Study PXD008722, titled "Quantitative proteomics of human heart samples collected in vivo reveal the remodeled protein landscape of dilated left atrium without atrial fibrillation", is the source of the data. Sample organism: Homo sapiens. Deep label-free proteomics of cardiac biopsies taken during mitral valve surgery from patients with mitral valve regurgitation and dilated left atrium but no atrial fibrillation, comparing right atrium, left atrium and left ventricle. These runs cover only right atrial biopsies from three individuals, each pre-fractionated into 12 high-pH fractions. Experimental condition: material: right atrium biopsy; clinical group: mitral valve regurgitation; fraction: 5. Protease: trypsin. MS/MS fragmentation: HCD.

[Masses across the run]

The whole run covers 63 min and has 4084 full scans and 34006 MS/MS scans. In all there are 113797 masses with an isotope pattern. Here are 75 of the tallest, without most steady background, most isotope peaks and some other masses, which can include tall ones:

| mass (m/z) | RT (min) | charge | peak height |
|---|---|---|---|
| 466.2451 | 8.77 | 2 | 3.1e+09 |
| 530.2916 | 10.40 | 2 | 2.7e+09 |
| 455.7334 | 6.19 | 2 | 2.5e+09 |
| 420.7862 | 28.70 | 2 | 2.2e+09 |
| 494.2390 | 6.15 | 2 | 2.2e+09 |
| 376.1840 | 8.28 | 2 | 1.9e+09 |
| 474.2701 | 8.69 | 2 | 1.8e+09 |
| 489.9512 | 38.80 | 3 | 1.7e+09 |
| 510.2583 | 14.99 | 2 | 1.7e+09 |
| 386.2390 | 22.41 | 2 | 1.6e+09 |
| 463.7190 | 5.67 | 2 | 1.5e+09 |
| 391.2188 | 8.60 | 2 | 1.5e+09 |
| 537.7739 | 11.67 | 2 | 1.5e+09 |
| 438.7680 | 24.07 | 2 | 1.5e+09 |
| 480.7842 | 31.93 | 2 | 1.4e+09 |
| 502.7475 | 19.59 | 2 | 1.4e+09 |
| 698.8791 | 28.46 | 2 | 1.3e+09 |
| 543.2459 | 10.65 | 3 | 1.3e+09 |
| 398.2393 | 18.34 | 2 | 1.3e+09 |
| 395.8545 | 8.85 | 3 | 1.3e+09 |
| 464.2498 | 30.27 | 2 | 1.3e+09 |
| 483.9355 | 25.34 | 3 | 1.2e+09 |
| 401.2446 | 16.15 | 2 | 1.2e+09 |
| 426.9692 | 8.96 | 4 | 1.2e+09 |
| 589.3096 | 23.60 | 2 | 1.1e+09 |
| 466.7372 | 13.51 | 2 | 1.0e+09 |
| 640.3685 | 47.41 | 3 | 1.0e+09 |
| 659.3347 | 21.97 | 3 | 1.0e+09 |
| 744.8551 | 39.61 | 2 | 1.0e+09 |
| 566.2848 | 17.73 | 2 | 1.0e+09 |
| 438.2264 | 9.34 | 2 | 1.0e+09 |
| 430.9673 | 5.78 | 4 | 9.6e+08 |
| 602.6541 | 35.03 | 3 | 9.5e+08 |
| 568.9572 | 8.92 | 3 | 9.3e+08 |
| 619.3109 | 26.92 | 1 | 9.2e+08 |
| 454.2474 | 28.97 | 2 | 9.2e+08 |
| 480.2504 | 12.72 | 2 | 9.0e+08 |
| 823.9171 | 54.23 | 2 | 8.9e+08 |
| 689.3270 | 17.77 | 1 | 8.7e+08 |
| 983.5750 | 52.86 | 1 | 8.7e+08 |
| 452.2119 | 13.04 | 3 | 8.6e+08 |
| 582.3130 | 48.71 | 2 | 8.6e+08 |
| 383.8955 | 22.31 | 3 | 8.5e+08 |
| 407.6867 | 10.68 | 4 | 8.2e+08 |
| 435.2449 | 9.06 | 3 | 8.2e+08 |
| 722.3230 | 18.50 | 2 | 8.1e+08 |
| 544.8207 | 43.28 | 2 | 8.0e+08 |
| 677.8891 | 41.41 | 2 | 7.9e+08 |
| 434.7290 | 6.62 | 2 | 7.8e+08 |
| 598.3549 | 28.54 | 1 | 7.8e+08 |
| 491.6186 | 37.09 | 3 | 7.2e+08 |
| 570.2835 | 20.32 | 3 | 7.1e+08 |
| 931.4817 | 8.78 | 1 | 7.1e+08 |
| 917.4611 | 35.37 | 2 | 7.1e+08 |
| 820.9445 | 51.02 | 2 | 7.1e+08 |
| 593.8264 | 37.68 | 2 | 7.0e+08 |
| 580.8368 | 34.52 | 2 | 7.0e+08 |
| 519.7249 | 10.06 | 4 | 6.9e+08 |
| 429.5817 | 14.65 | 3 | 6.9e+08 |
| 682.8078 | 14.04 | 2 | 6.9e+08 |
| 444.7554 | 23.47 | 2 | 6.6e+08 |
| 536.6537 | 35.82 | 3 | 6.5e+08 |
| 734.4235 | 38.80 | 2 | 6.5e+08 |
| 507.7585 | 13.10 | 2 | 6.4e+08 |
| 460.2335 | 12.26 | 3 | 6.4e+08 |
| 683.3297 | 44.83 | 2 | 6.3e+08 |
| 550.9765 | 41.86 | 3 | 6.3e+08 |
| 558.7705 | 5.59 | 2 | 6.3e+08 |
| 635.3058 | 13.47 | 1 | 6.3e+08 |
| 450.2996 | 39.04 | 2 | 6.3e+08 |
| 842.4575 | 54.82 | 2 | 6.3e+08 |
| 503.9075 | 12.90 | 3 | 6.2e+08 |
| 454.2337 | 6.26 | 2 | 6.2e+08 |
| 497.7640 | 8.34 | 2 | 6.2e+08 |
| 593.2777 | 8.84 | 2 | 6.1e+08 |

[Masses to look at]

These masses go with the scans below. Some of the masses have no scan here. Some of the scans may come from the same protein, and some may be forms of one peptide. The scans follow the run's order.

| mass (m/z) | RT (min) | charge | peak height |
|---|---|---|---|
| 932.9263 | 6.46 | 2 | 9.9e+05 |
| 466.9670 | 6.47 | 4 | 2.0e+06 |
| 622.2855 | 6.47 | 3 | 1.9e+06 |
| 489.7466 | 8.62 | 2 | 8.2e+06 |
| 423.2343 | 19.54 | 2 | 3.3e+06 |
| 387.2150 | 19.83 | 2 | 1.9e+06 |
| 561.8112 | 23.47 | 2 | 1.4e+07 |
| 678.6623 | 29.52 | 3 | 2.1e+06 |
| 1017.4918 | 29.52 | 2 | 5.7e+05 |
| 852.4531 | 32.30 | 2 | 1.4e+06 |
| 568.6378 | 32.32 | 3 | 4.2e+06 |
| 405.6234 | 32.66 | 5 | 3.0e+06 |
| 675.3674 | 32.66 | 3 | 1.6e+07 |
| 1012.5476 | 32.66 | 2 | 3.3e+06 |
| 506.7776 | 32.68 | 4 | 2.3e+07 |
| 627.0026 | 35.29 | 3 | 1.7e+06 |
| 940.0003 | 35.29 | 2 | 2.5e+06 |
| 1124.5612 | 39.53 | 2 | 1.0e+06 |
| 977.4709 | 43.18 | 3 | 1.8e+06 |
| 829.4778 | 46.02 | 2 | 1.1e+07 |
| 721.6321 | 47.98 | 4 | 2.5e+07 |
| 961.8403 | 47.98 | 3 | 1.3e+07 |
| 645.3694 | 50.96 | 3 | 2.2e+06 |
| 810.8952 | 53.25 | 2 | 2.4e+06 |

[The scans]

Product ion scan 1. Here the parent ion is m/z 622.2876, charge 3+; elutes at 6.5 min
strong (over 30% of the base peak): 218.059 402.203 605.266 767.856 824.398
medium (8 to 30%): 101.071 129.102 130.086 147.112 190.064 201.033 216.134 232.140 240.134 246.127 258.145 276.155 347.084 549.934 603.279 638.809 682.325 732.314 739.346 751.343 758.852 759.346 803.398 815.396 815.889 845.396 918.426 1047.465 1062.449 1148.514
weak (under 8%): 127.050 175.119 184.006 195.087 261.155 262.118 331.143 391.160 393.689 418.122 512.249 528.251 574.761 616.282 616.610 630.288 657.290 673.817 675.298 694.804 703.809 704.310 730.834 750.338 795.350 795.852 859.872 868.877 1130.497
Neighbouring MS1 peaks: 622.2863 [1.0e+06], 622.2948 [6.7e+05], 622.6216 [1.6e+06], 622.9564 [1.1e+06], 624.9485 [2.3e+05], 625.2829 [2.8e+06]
Labelled peaks: y1 = 147.112; y2 = 276.155; y6 = 803.398; y6²⁺ = 402.203; y7 = 918.426; y8 = 1047.465; y9 = 1148.514; y9²⁺ = 574.761; y10²⁺ = 638.809; y11²⁺ = 682.325; y12²⁺ = 739.346; y13²⁺ = 767.856; y14²⁺ = 824.398; y14³⁺ = 549.934; y15³⁺ = 603.279; b2 = 218.059; b3 = 331.143; b10 = 1062.449; b13²⁺ = 730.834; b14²⁺ = 795.350; b15²⁺ = 859.872; y1-H2O = 129.102; y1-NH3 = 130.086; y2-H2O = 258.145; y6-NH3²⁺ = 393.689; y9-H2O = 1130.497; y13-H2O²⁺ = 758.852; y13-NH3²⁺ = 759.346; y14-H2O²⁺ = 815.396; y14-NH3²⁺ = 815.889; a2 = 190.064; parent-H2O³⁺ = 616.282; parent-NH3³⁺ = 616.610; int SK = 216.134; int QRNE = 528.251; Q immonium = 101.071; b14²⁺+i = 795.852
ID: GC(cam)LGNSKTEDQRNEEK (almost certain, 99%)

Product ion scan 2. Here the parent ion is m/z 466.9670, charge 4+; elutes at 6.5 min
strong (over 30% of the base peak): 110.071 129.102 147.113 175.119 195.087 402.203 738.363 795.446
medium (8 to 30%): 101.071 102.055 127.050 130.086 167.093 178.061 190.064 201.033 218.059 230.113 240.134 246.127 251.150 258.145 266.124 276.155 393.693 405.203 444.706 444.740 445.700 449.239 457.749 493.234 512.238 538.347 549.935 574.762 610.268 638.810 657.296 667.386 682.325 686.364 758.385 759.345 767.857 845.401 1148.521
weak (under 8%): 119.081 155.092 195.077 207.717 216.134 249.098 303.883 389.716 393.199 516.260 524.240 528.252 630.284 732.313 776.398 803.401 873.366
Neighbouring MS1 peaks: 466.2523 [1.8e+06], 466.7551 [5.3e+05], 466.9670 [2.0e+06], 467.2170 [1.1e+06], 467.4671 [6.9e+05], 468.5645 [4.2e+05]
Same neutral mass as scan 1, at another charge and at about the same time. Shared peaks include that scan's y6, y6²⁺, y9, y9²⁺, y10²⁺, y11²⁺, y13²⁺ and y14³⁺.
Labelled peaks: y1 = 147.113; y2 = 276.155; y6 = 803.401; y6²⁺ = 402.203; y8²⁺ = 524.240; y9 = 1148.521; y9²⁺ = 574.762; y10²⁺ = 638.810; y11²⁺ = 682.325; y12³⁺ = 493.234; y13²⁺ = 767.857; y13³⁺ = 512.238; y14³⁺ = 549.935; b2 = 218.059; y1-H2O = 129.102; y1-NH3 = 130.086; y2-H2O = 258.145; y6-H2O²⁺ = 393.199; y6-NH3²⁺ = 393.693; y13-NH3²⁺ = 759.345; a2 = 190.064; int QRNE = 528.252; Q immonium = 101.071; E immonium = 102.055
ID: GC(cam)LGNSKTEDQRNEEK (almost certain, 99%)

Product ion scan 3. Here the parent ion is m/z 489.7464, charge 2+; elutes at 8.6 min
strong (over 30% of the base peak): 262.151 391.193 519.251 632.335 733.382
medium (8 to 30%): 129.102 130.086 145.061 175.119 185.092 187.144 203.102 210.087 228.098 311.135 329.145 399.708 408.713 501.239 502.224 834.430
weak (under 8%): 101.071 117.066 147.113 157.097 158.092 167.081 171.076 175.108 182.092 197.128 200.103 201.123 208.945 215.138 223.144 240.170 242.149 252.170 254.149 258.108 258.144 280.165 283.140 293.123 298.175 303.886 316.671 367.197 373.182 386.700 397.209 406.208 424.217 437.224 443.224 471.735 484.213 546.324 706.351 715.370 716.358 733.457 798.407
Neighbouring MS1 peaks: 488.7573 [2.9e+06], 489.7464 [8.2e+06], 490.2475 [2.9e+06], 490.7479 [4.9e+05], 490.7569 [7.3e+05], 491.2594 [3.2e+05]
Labelled peaks: y1 = 175.119; y2 = 262.151; y3 = 391.193; y4 = 519.251; y5 = 632.335; y5²⁺ = 316.671; y6 = 733.382; y6²⁺ = 367.197; y7 = 834.430; b2 = 145.061; y1-NH3 = 158.092; y3-H2O = 373.182; y4-H2O = 501.239; y4-NH3 = 502.224; y6-H2O = 715.370; y6-NH3 = 716.358; y7-H2O²⁺ = 408.713; b3-H2O = 228.098; b4-H2O = 329.145; a2 = 117.066; int TT-CO = 175.108; int TT-H2O = 185.092; int TL-CO = 187.144; int TL-H2O = 197.128; int TT = 203.102; int TL = 215.138; int LQ = 242.149; int QE = 258.108; Q immonium = 101.071
ID: GSTTLQESR (almost certain, 99%)

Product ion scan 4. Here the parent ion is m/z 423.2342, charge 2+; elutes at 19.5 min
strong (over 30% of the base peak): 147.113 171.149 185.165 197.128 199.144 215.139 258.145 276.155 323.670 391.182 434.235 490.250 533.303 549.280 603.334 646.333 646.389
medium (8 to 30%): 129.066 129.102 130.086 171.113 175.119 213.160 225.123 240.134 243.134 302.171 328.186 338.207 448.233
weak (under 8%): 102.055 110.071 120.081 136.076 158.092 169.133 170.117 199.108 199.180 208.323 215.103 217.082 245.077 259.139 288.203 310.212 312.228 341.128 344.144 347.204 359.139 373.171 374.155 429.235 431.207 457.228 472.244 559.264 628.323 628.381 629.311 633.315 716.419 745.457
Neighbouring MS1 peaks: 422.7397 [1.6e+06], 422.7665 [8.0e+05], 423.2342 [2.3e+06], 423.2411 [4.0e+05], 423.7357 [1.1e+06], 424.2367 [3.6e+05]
Labelled peaks: y1 = 147.113; y2 = 276.155; y3 = 391.182; y4 = 490.250; y5 = 603.334; y5²⁺ = 302.171; y6 = 716.419; b2 = 243.134; y1-H2O = 129.102; y1-NH3 = 130.086; y2-H2O = 258.145; y3-H2O = 373.171; y3-NH3 = 374.155; y4-H2O = 472.244; b2-H2O = 225.123; b3-H2O = 338.207; a1 = 102.055; a2 = 215.139; int LVD = 328.186; int VDE = 344.144; int LVDE = 457.228
ID: EILVDEK (almost certain, 99%)

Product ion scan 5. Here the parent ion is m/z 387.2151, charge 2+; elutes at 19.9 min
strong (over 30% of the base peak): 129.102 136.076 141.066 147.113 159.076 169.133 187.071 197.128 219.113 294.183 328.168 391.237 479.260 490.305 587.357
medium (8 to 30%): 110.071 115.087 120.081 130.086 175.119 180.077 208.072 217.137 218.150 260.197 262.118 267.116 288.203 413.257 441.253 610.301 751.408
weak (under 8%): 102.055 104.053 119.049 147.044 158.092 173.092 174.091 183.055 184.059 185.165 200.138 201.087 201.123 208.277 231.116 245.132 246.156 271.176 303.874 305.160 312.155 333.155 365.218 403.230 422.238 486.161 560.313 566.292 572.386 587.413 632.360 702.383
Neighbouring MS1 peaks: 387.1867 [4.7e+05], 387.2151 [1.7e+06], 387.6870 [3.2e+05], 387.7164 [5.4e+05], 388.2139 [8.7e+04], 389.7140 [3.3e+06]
Labelled peaks: y1 = 147.113; y2 = 260.197; y3 = 391.237; y4 = 490.305; y5 = 587.357; y5²⁺ = 294.183; y6 = 702.383; b2 = 187.071; y1-H2O = 129.102; y1-NH3 = 130.086; a2 = 159.076; int DPV = 312.155; int PVM = 328.168; int PVMI = 441.253; M immonium = 104.053
ID: ADPVMIK (almost certain, 99%)

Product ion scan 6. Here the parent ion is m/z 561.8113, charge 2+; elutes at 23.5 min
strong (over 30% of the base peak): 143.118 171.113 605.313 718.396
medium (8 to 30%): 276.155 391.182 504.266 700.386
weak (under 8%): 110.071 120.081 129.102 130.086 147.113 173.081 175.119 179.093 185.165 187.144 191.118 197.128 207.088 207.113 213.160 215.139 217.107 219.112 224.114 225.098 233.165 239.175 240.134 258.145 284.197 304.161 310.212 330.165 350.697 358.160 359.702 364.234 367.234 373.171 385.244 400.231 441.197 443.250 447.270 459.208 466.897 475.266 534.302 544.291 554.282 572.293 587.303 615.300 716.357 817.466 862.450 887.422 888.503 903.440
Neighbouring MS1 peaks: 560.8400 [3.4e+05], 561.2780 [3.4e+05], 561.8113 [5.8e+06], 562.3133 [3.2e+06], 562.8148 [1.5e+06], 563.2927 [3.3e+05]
Labelled peaks: -
ID: unidentified

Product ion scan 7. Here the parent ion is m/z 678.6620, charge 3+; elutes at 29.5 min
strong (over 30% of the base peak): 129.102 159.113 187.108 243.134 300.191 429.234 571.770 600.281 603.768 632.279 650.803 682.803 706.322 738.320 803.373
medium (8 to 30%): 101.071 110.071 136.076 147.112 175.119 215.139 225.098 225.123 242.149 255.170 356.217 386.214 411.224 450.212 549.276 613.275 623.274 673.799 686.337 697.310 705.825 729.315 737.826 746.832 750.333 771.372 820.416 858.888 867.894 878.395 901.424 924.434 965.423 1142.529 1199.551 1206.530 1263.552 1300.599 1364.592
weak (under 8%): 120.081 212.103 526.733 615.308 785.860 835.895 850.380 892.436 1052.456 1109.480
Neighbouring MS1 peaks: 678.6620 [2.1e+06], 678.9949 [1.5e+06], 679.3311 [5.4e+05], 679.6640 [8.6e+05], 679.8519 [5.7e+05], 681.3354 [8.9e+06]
Labelled peaks: y1 = 175.119; y4 = 450.212; y5 = 613.275; y6 = 750.333; y7 = 878.395; y8 = 965.423; y9 = 1052.456; y9²⁺ = 526.733; y10 = 1109.480; y11 = 1206.530; y11²⁺ = 603.768; y12 = 1263.552; y12²⁺ = 632.279; y13 = 1364.592; y13²⁺ = 682.803; y14²⁺ = 746.832; y15²⁺ = 803.373; y16²⁺ = 867.894; y17²⁺ = 924.434; b2 = 187.108; b3 = 300.191; b4 = 429.234; y4-CH4SO = 386.214; y5-CH4SO = 549.276; y6-CH4SO = 686.337; y8-CH4SO = 901.424; y11-CH4SO = 1142.529; y11-CH4SO²⁺ = 571.770; y12-CH4SO = 1199.551; y12-CH4SO²⁺ = 600.281; y12-H2O²⁺ = 623.274; y13-CH4SO = 1300.599; y13-CH4SO²⁺ = 650.803; y13-H2O²⁺ = 673.799; y14-H2O²⁺ = 737.826; y14-NH3²⁺ = 738.320; y15-CH4SO²⁺ = 771.372; y16-CH4SO²⁺ = 835.895; y16-H2O²⁺ = 858.888; y17-CH4SO²⁺ = 892.436; b4-H2O = 411.224; a2 = 159.113; int GPG = 212.103; int LE-CO = 215.139; int LE-H2O = 225.123; int LQ = 242.149; int LE = 243.134; int LEL = 356.217; Q immonium = 101.071; H immonium = 110.071; Y immonium = 136.076
ID: SVLELQTGPGSSQHYGAM(ox)R (almost certain, 99%)

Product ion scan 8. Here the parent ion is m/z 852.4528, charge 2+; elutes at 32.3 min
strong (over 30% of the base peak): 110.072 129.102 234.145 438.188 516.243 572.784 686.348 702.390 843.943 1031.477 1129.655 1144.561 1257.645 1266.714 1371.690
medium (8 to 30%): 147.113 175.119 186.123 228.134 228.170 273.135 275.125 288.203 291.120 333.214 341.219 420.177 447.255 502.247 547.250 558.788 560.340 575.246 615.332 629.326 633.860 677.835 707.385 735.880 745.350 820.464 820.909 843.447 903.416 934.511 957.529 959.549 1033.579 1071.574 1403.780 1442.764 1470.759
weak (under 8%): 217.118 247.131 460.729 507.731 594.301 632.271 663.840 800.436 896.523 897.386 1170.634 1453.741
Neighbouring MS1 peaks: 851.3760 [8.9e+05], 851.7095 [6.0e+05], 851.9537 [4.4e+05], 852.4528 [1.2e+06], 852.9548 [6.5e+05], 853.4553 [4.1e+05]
Labelled peaks: y2 = 234.145; y3 = 333.214; y4 = 447.255; y5 = 560.340; y9 = 959.549; y11 = 1129.655; y12 = 1266.714; y12²⁺ = 633.860; y13 = 1403.780; y13²⁺ = 702.390; b3 = 438.188; b4 = 575.246; b5 = 632.271; b6 = 745.350; b8 = 903.416; b9 = 1031.477; b9²⁺ = 516.243; b10 = 1144.561; b10²⁺ = 572.784; b11 = 1257.645; b11²⁺ = 629.326; b12 = 1371.690; b12²⁺ = 686.348; b13 = 1470.759; b13²⁺ = 735.880; y2-NH3 = 217.118; b3-H2O = 420.177; b9-NH3²⁺ = 507.731; b12-NH3²⁺ = 677.835; b13-NH3 = 1453.741; a2 = 273.135; a4 = 547.250; a13 = 1442.764; parent-H2O²⁺ = 843.447; parent-NH3²⁺ = 843.943; int LN = 228.134; int VK = 228.170; int HH-CO = 247.131; int HH = 275.125; int ILN = 341.219; H immonium = 110.072
ID: NWHHGLSAQILNVKS (almost certain, 99%)

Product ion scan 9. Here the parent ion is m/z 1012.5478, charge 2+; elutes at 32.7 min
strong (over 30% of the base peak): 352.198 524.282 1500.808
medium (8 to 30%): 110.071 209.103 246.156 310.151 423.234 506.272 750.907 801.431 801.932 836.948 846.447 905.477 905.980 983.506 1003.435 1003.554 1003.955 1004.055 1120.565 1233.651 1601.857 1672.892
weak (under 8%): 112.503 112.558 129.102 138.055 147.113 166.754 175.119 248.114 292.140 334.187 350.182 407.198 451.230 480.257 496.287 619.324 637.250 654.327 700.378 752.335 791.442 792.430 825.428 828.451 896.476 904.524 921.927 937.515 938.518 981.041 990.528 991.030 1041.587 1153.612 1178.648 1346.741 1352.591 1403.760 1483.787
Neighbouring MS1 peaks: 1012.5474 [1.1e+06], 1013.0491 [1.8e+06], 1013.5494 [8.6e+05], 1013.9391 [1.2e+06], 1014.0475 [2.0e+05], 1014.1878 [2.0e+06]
Labelled peaks: y1 = 175.119; y2 = 246.156; y5 = 619.324; y8 = 846.447; y9 = 983.506; y10 = 1120.565; y11 = 1233.651; y12 = 1346.741; y13 = 1403.760; y14 = 1500.808; y14²⁺ = 750.907; y15 = 1601.857; y15²⁺ = 801.431; y16 = 1672.892; y16²⁺ = 836.948; y17²⁺ = 905.477; b3 = 352.198; b4 = 423.234; b5 = 524.282; b8 = 791.442; b9 = 904.524; b10 = 1041.587; b11 = 1178.648; y14-NH3 = 1483.787; y15-H2O²⁺ = 792.430; y17-H2O²⁺ = 896.476; b3-H2O = 334.187; b5-H2O = 506.272; a5 = 496.287; int HA = 209.103; int HAT-H2O = 292.140; int HAT = 310.151; H immonium = 110.071; y15²⁺+i = 801.932; y17²⁺+i = 905.980
ID: TLHATPGILHHGGILMEAR (almost certain, 99%)

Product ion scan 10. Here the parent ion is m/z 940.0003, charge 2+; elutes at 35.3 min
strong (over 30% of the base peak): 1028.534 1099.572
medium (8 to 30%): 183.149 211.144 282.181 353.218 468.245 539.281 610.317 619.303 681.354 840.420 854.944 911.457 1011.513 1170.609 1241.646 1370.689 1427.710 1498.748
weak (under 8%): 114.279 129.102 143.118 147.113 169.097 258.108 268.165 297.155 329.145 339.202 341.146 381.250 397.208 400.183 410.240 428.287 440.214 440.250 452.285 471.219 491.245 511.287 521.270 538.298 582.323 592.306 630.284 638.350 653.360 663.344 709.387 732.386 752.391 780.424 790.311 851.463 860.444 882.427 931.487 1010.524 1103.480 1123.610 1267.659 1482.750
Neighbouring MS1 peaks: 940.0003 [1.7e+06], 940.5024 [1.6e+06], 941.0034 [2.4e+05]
Labelled peaks: y1 = 147.113; y4 = 491.245; y5 = 619.303; y6 = 732.386; y7 = 860.444; y8 = 931.487; y9 = 1028.534; y10 = 1099.572; y11 = 1170.609; y12 = 1241.646; y13 = 1370.689; y14 = 1427.710; y15 = 1498.748; y17²⁺ = 854.944; b3 = 268.165; b4 = 381.250; b5 = 452.285; b7 = 638.350; b8 = 709.387; b9 = 780.424; b10 = 851.463; y1-H2O = 129.102; y9-H2O = 1010.524; y9-NH3 = 1011.513; a2 = 143.118; int AP = 169.097; int PL-CO = 183.149; int PL = 211.144; int AGE = 258.108; int PLA = 282.181; int PAQ = 297.155; int AGEA = 329.145; int PLAG = 339.202; int PAQL = 410.240; int PLAGE = 468.245; int PAQLQ = 538.298; int PLAGEA = 539.281
ID: AVPLAGEAAAPAQLQNTEK (almost certain, 99%)

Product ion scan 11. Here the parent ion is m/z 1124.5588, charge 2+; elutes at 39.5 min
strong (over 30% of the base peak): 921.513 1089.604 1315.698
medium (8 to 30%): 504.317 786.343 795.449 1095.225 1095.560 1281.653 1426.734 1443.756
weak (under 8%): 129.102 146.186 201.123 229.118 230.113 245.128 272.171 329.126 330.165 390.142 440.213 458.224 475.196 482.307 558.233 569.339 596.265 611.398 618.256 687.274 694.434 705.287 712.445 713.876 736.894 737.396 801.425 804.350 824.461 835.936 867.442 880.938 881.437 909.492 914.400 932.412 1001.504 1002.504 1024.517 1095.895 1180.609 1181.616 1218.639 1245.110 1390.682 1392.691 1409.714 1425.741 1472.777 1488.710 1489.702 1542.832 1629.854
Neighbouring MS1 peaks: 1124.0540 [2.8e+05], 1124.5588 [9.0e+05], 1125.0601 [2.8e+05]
Labelled peaks: y2 = 272.171; y4 = 482.307; y5 = 569.339; y8 = 824.461; y9 = 921.513; y11 = 1089.604; y12 = 1218.639; y13 = 1315.698; y14 = 1443.756; y15 = 1542.832; y16 = 1629.854; b2 = 229.118; b3 = 330.165; b4 = 458.224; b5 = 618.256; b6 = 705.287; b7 = 804.350; b8 = 932.412; y14-H2O = 1425.741; y14-NH3 = 1426.734; b4-H2O = 440.213; b6-H2O = 687.274; b7-H2O = 786.343; b8-H2O = 914.400; a2 = 201.123; int TQ = 230.113; int TQC(cam) = 390.142; int QC(cam)SV = 475.196
ID: DITQC(cam)SVQPEPAPPSASPLPR at M+1 (almost certain, 99%)

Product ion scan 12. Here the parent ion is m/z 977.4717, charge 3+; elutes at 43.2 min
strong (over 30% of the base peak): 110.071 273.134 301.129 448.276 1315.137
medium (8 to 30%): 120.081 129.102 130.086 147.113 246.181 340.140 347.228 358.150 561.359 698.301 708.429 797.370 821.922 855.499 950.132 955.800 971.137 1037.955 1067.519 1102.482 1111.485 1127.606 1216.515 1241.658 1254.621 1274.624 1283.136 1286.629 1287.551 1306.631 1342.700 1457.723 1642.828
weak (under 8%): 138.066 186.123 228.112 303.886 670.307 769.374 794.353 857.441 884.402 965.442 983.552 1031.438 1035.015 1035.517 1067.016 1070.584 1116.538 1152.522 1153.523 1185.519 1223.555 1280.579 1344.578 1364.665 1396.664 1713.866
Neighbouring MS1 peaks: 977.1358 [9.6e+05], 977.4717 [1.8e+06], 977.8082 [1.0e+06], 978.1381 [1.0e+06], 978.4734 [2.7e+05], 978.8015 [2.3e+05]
Labelled peaks: y1 = 147.113; y2 = 246.181; y3 = 347.228; y4 = 448.276; y5 = 561.359; y6 = 708.429; y7 = 855.499; y8 = 983.552; y9 = 1070.584; y10 = 1127.606; y11 = 1241.658; y12 = 1342.700; y13 = 1457.723; y15 = 1642.828; y15²⁺ = 821.922; y16 = 1713.866; y16²⁺ = 857.441; y20²⁺ = 1067.016; y21²⁺ = 1116.538; y24²⁺ = 1286.629; y25²⁺ = 1315.137; y26²⁺ = 1396.664; b2 = 301.129; b3 = 358.150; b6 = 698.301; b7 = 797.370; b8 = 884.402; b9 = 1031.438; b10 = 1102.482; b11 = 1216.515; b12 = 1287.551; b13 = 1344.578; b15²⁺ = 794.353; b20²⁺ = 1037.955; b21²⁺ = 1111.485; y1-H2O = 129.102; y1-NH3 = 130.086; y20-CH4SO²⁺ = 1035.015; y24-CH4SO²⁺ = 1254.621; y25-CH4SO²⁺ = 1283.136; y25-NH3²⁺ = 1306.631; y26-CH4SO²⁺ = 1364.665; b3-H2O = 340.140; b11-CH4SO = 1152.522; b12-CH4SO = 1223.555; b13-CH4SO = 1280.579; a2 = 273.134; a6 = 670.307; a7 = 769.374; parent-CH4SO³⁺ = 955.800; parent-H2O³⁺ = 971.137; int GK = 186.123; H immonium = 110.071; F immonium = 120.081; y20-CH4SO²⁺+i = 1035.517; y20²⁺+i = 1067.519; b11-CH4SO+i = 1153.523
ID: HYGPGWVSM(ox)ANAGKDTNGSQFFITTVK at M+1 (almost certain, 99%)

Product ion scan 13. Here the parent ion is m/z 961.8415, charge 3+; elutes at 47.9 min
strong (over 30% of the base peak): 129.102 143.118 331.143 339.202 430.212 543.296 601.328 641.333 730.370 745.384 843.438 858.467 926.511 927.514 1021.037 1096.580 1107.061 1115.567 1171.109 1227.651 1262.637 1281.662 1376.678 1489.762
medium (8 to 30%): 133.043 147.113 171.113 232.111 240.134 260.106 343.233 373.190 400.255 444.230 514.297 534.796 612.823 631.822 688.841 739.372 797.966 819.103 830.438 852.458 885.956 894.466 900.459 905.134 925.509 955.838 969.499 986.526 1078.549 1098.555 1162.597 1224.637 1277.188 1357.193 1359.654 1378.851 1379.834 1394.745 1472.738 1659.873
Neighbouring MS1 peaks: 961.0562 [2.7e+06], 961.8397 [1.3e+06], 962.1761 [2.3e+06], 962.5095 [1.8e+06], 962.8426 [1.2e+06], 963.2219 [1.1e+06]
Labelled peaks: y1 = 147.113; y3 = 343.233; y4 = 400.255; y5 = 514.297; y6 = 601.328; y7 = 730.370; y8 = 858.467; y9 = 986.526; y10 = 1115.567; y11 = 1262.637; y11²⁺ = 631.822; y12 = 1376.678; y12²⁺ = 688.841; y13 = 1489.762; y13²⁺ = 745.384; y15 = 1659.873; y15²⁺ = 830.438; y16²⁺ = 894.466; y19²⁺ = 1021.037; y20²⁺ = 1078.549; y21²⁺ = 1107.061; y22²⁺ = 1171.109; y23²⁺ = 1227.651; y24²⁺ = 1277.188; y25²⁺ = 1357.193; y25³⁺ = 905.134; b2 = 171.113; b3 = 331.143; b4 = 430.212; b5 = 543.296; b8 = 843.438; b9 = 900.459; b11 = 1096.580; b12 = 1224.637; b12²⁺ = 612.823; b13 = 1281.662; b13²⁺ = 641.333; b14 = 1394.745; y1-H2O = 129.102; y9-NH3 = 969.499; y12-NH3 = 1359.654; y13-NH3 = 1472.738; y16-NH3²⁺ = 885.956; y22-NH3²⁺ = 1162.597; a2 = 143.118; parent-H2O³⁺ = 955.838; int VC(cam)-CO = 232.111; int VC(cam) = 260.106; int C(cam)VL = 373.190; C(cam) immonium = 133.043
ID: AVC(cam)VLKGDGPVQGIINFEQKESNGPVK (almost certain, 99%)

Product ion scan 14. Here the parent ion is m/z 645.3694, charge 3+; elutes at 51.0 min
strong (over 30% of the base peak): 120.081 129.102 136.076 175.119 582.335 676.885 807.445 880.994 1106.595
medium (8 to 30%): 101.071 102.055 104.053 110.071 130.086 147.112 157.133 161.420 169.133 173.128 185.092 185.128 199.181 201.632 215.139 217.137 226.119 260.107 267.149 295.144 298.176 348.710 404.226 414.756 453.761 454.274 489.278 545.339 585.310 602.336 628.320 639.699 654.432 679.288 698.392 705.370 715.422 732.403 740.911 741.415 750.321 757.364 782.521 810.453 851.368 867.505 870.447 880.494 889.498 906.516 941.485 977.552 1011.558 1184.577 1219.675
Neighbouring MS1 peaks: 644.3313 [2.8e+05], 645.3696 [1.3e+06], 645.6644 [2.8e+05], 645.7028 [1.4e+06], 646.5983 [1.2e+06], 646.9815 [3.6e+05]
Labelled peaks: y1 = 175.119; y3²⁺ = 201.632; y5 = 602.336; y6 = 715.422; y7²⁺ = 414.756; y12²⁺ = 676.885; y13²⁺ = 740.911; b2 = 185.092; b3 = 298.176; b4 = 454.274; b5 = 582.335; b7 = 807.445; b7²⁺ = 404.226; b8 = 906.516; b8²⁺ = 453.761; b9 = 977.552; b9²⁺ = 489.278; b10 = 1106.595; b11 = 1219.675; b16²⁺ = 880.494; y5-NH3 = 585.310; y6-NH3 = 698.392; y9-NH3 = 1011.558; y13-NH3²⁺ = 732.403; y14-NH3²⁺ = 810.453; parent-NH3³⁺ = 639.699; int AL-CO = 157.133; int AL = 185.128; int QP = 226.119; Q immonium = 101.071; E immonium = 102.055; y13²⁺+i = 741.415; b16²⁺+i = 880.994
ID: (ac)-AALRQPQVAELLAEARR (almost certain, 99%)

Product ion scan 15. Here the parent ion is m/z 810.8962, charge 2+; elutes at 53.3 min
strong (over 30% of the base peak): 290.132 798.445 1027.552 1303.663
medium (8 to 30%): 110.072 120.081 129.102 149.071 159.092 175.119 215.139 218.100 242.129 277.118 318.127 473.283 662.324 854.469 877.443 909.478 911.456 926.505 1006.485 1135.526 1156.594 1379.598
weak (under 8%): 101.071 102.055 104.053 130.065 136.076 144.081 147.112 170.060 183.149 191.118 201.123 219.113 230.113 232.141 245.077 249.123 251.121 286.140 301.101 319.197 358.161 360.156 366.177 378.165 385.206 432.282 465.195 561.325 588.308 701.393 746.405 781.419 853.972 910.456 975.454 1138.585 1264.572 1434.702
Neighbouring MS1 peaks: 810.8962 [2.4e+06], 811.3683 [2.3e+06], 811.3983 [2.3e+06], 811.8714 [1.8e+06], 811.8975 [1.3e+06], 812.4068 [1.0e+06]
Labelled peaks: y1 = 175.119; y2 = 232.141; y4 = 473.283; y5 = 588.308; y6 = 701.393; y7 = 798.445; y8 = 926.505; y9 = 1027.552; y10 = 1156.594; y11 = 1303.663; y12 = 1434.702; b2 = 318.127; b3 = 465.195; y7-NH3 = 781.419; y8-NH3 = 909.478; y10-H2O = 1138.585; a2 = 290.132; int TQ = 230.113; int FE-CO = 249.123; int FE = 277.118; int FET-H2O = 360.156; int FET = 378.165; Q immonium = 101.071; E immonium = 102.055; M immonium = 104.053; F immonium = 120.081; W immonium = 159.092
ID: WMFETQPLDQLGR (almost certain, 99%)
Likely also present: LEDEEEMNAELTAK, charge 2, m/z 811.37; its peaks: y1 = 147.112; y3 = 319.197; b3 = 358.161; y4 = 432.282; y5 = 561.325; y7 = 746.405; y8 = 877.443; y9 = 1006.485; y10 = 1135.526; y11 = 1264.572; y12 = 1379.598

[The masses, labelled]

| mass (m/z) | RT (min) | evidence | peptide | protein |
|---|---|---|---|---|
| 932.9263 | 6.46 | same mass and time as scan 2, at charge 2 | GC(cam)LGNSKTEDQRNEEK | GNAS |
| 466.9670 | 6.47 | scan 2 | GC(cam)LGNSKTEDQRNEEK | GNAS |
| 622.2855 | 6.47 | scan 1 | GC(cam)LGNSKTEDQRNEEK | GNAS |
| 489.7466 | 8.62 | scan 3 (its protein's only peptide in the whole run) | GSTTLQESR | SCN5A (rests on one peptide) |
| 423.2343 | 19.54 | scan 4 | EILVDEK | XIRP1 |
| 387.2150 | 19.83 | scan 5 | ADPVMIK | GATB |
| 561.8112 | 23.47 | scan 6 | unknown | - |
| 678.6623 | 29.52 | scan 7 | SVLELQTGPGSSQHYGAM(ox)R | XIRP1 |
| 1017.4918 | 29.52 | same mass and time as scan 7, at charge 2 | SVLELQTGPGSSQHYGAM(ox)R | XIRP1 |
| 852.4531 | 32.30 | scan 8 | NWHHGLSAQILNVKS | LDB3 |
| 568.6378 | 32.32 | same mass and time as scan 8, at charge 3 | NWHHGLSAQILNVKS | LDB3 |
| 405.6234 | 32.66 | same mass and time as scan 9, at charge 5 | TLHATPGILHHGGILMEAR | XIRP1 |
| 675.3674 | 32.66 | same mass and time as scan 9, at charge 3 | TLHATPGILHHGGILMEAR | XIRP1 |
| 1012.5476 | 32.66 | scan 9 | TLHATPGILHHGGILMEAR | XIRP1 |
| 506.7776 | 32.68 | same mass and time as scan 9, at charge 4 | TLHATPGILHHGGILMEAR | XIRP1 |
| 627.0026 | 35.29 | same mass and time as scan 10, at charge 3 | AVPLAGEAAAPAQLQNTEK | XIRP1 |
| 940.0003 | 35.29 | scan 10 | AVPLAGEAAAPAQLQNTEK | XIRP1 |
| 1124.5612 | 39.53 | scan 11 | DITQC(cam)SVQPEPAPPSASPLPR at M+1 | XIRP1 |
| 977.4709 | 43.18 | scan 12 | HYGPGWVSM(ox)ANAGKDTNGSQFFITTVK at M+1 | PPIB |
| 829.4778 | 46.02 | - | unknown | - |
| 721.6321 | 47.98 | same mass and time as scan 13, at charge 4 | AVC(cam)VLKGDGPVQGIINFEQKESNGPVK | SOD1 |
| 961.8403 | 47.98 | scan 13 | AVC(cam)VLKGDGPVQGIINFEQKESNGPVK | SOD1 |
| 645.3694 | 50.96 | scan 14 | (ac)-AALRQPQVAELLAEARR | GALK1 |
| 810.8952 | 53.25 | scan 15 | WMFETQPLDQLGR | XIRP1 |

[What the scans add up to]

- Scans 4, 7, 9, 10, 11 and 15: 6 peptides of Xin actin-binding repeat-containing protein 1 (XIRP1, Q702N8). These scans cover residues 321-327, 514-526, 777-795, 1001-1019, 1723-1743 and 1748-1766 of its 1843 residues.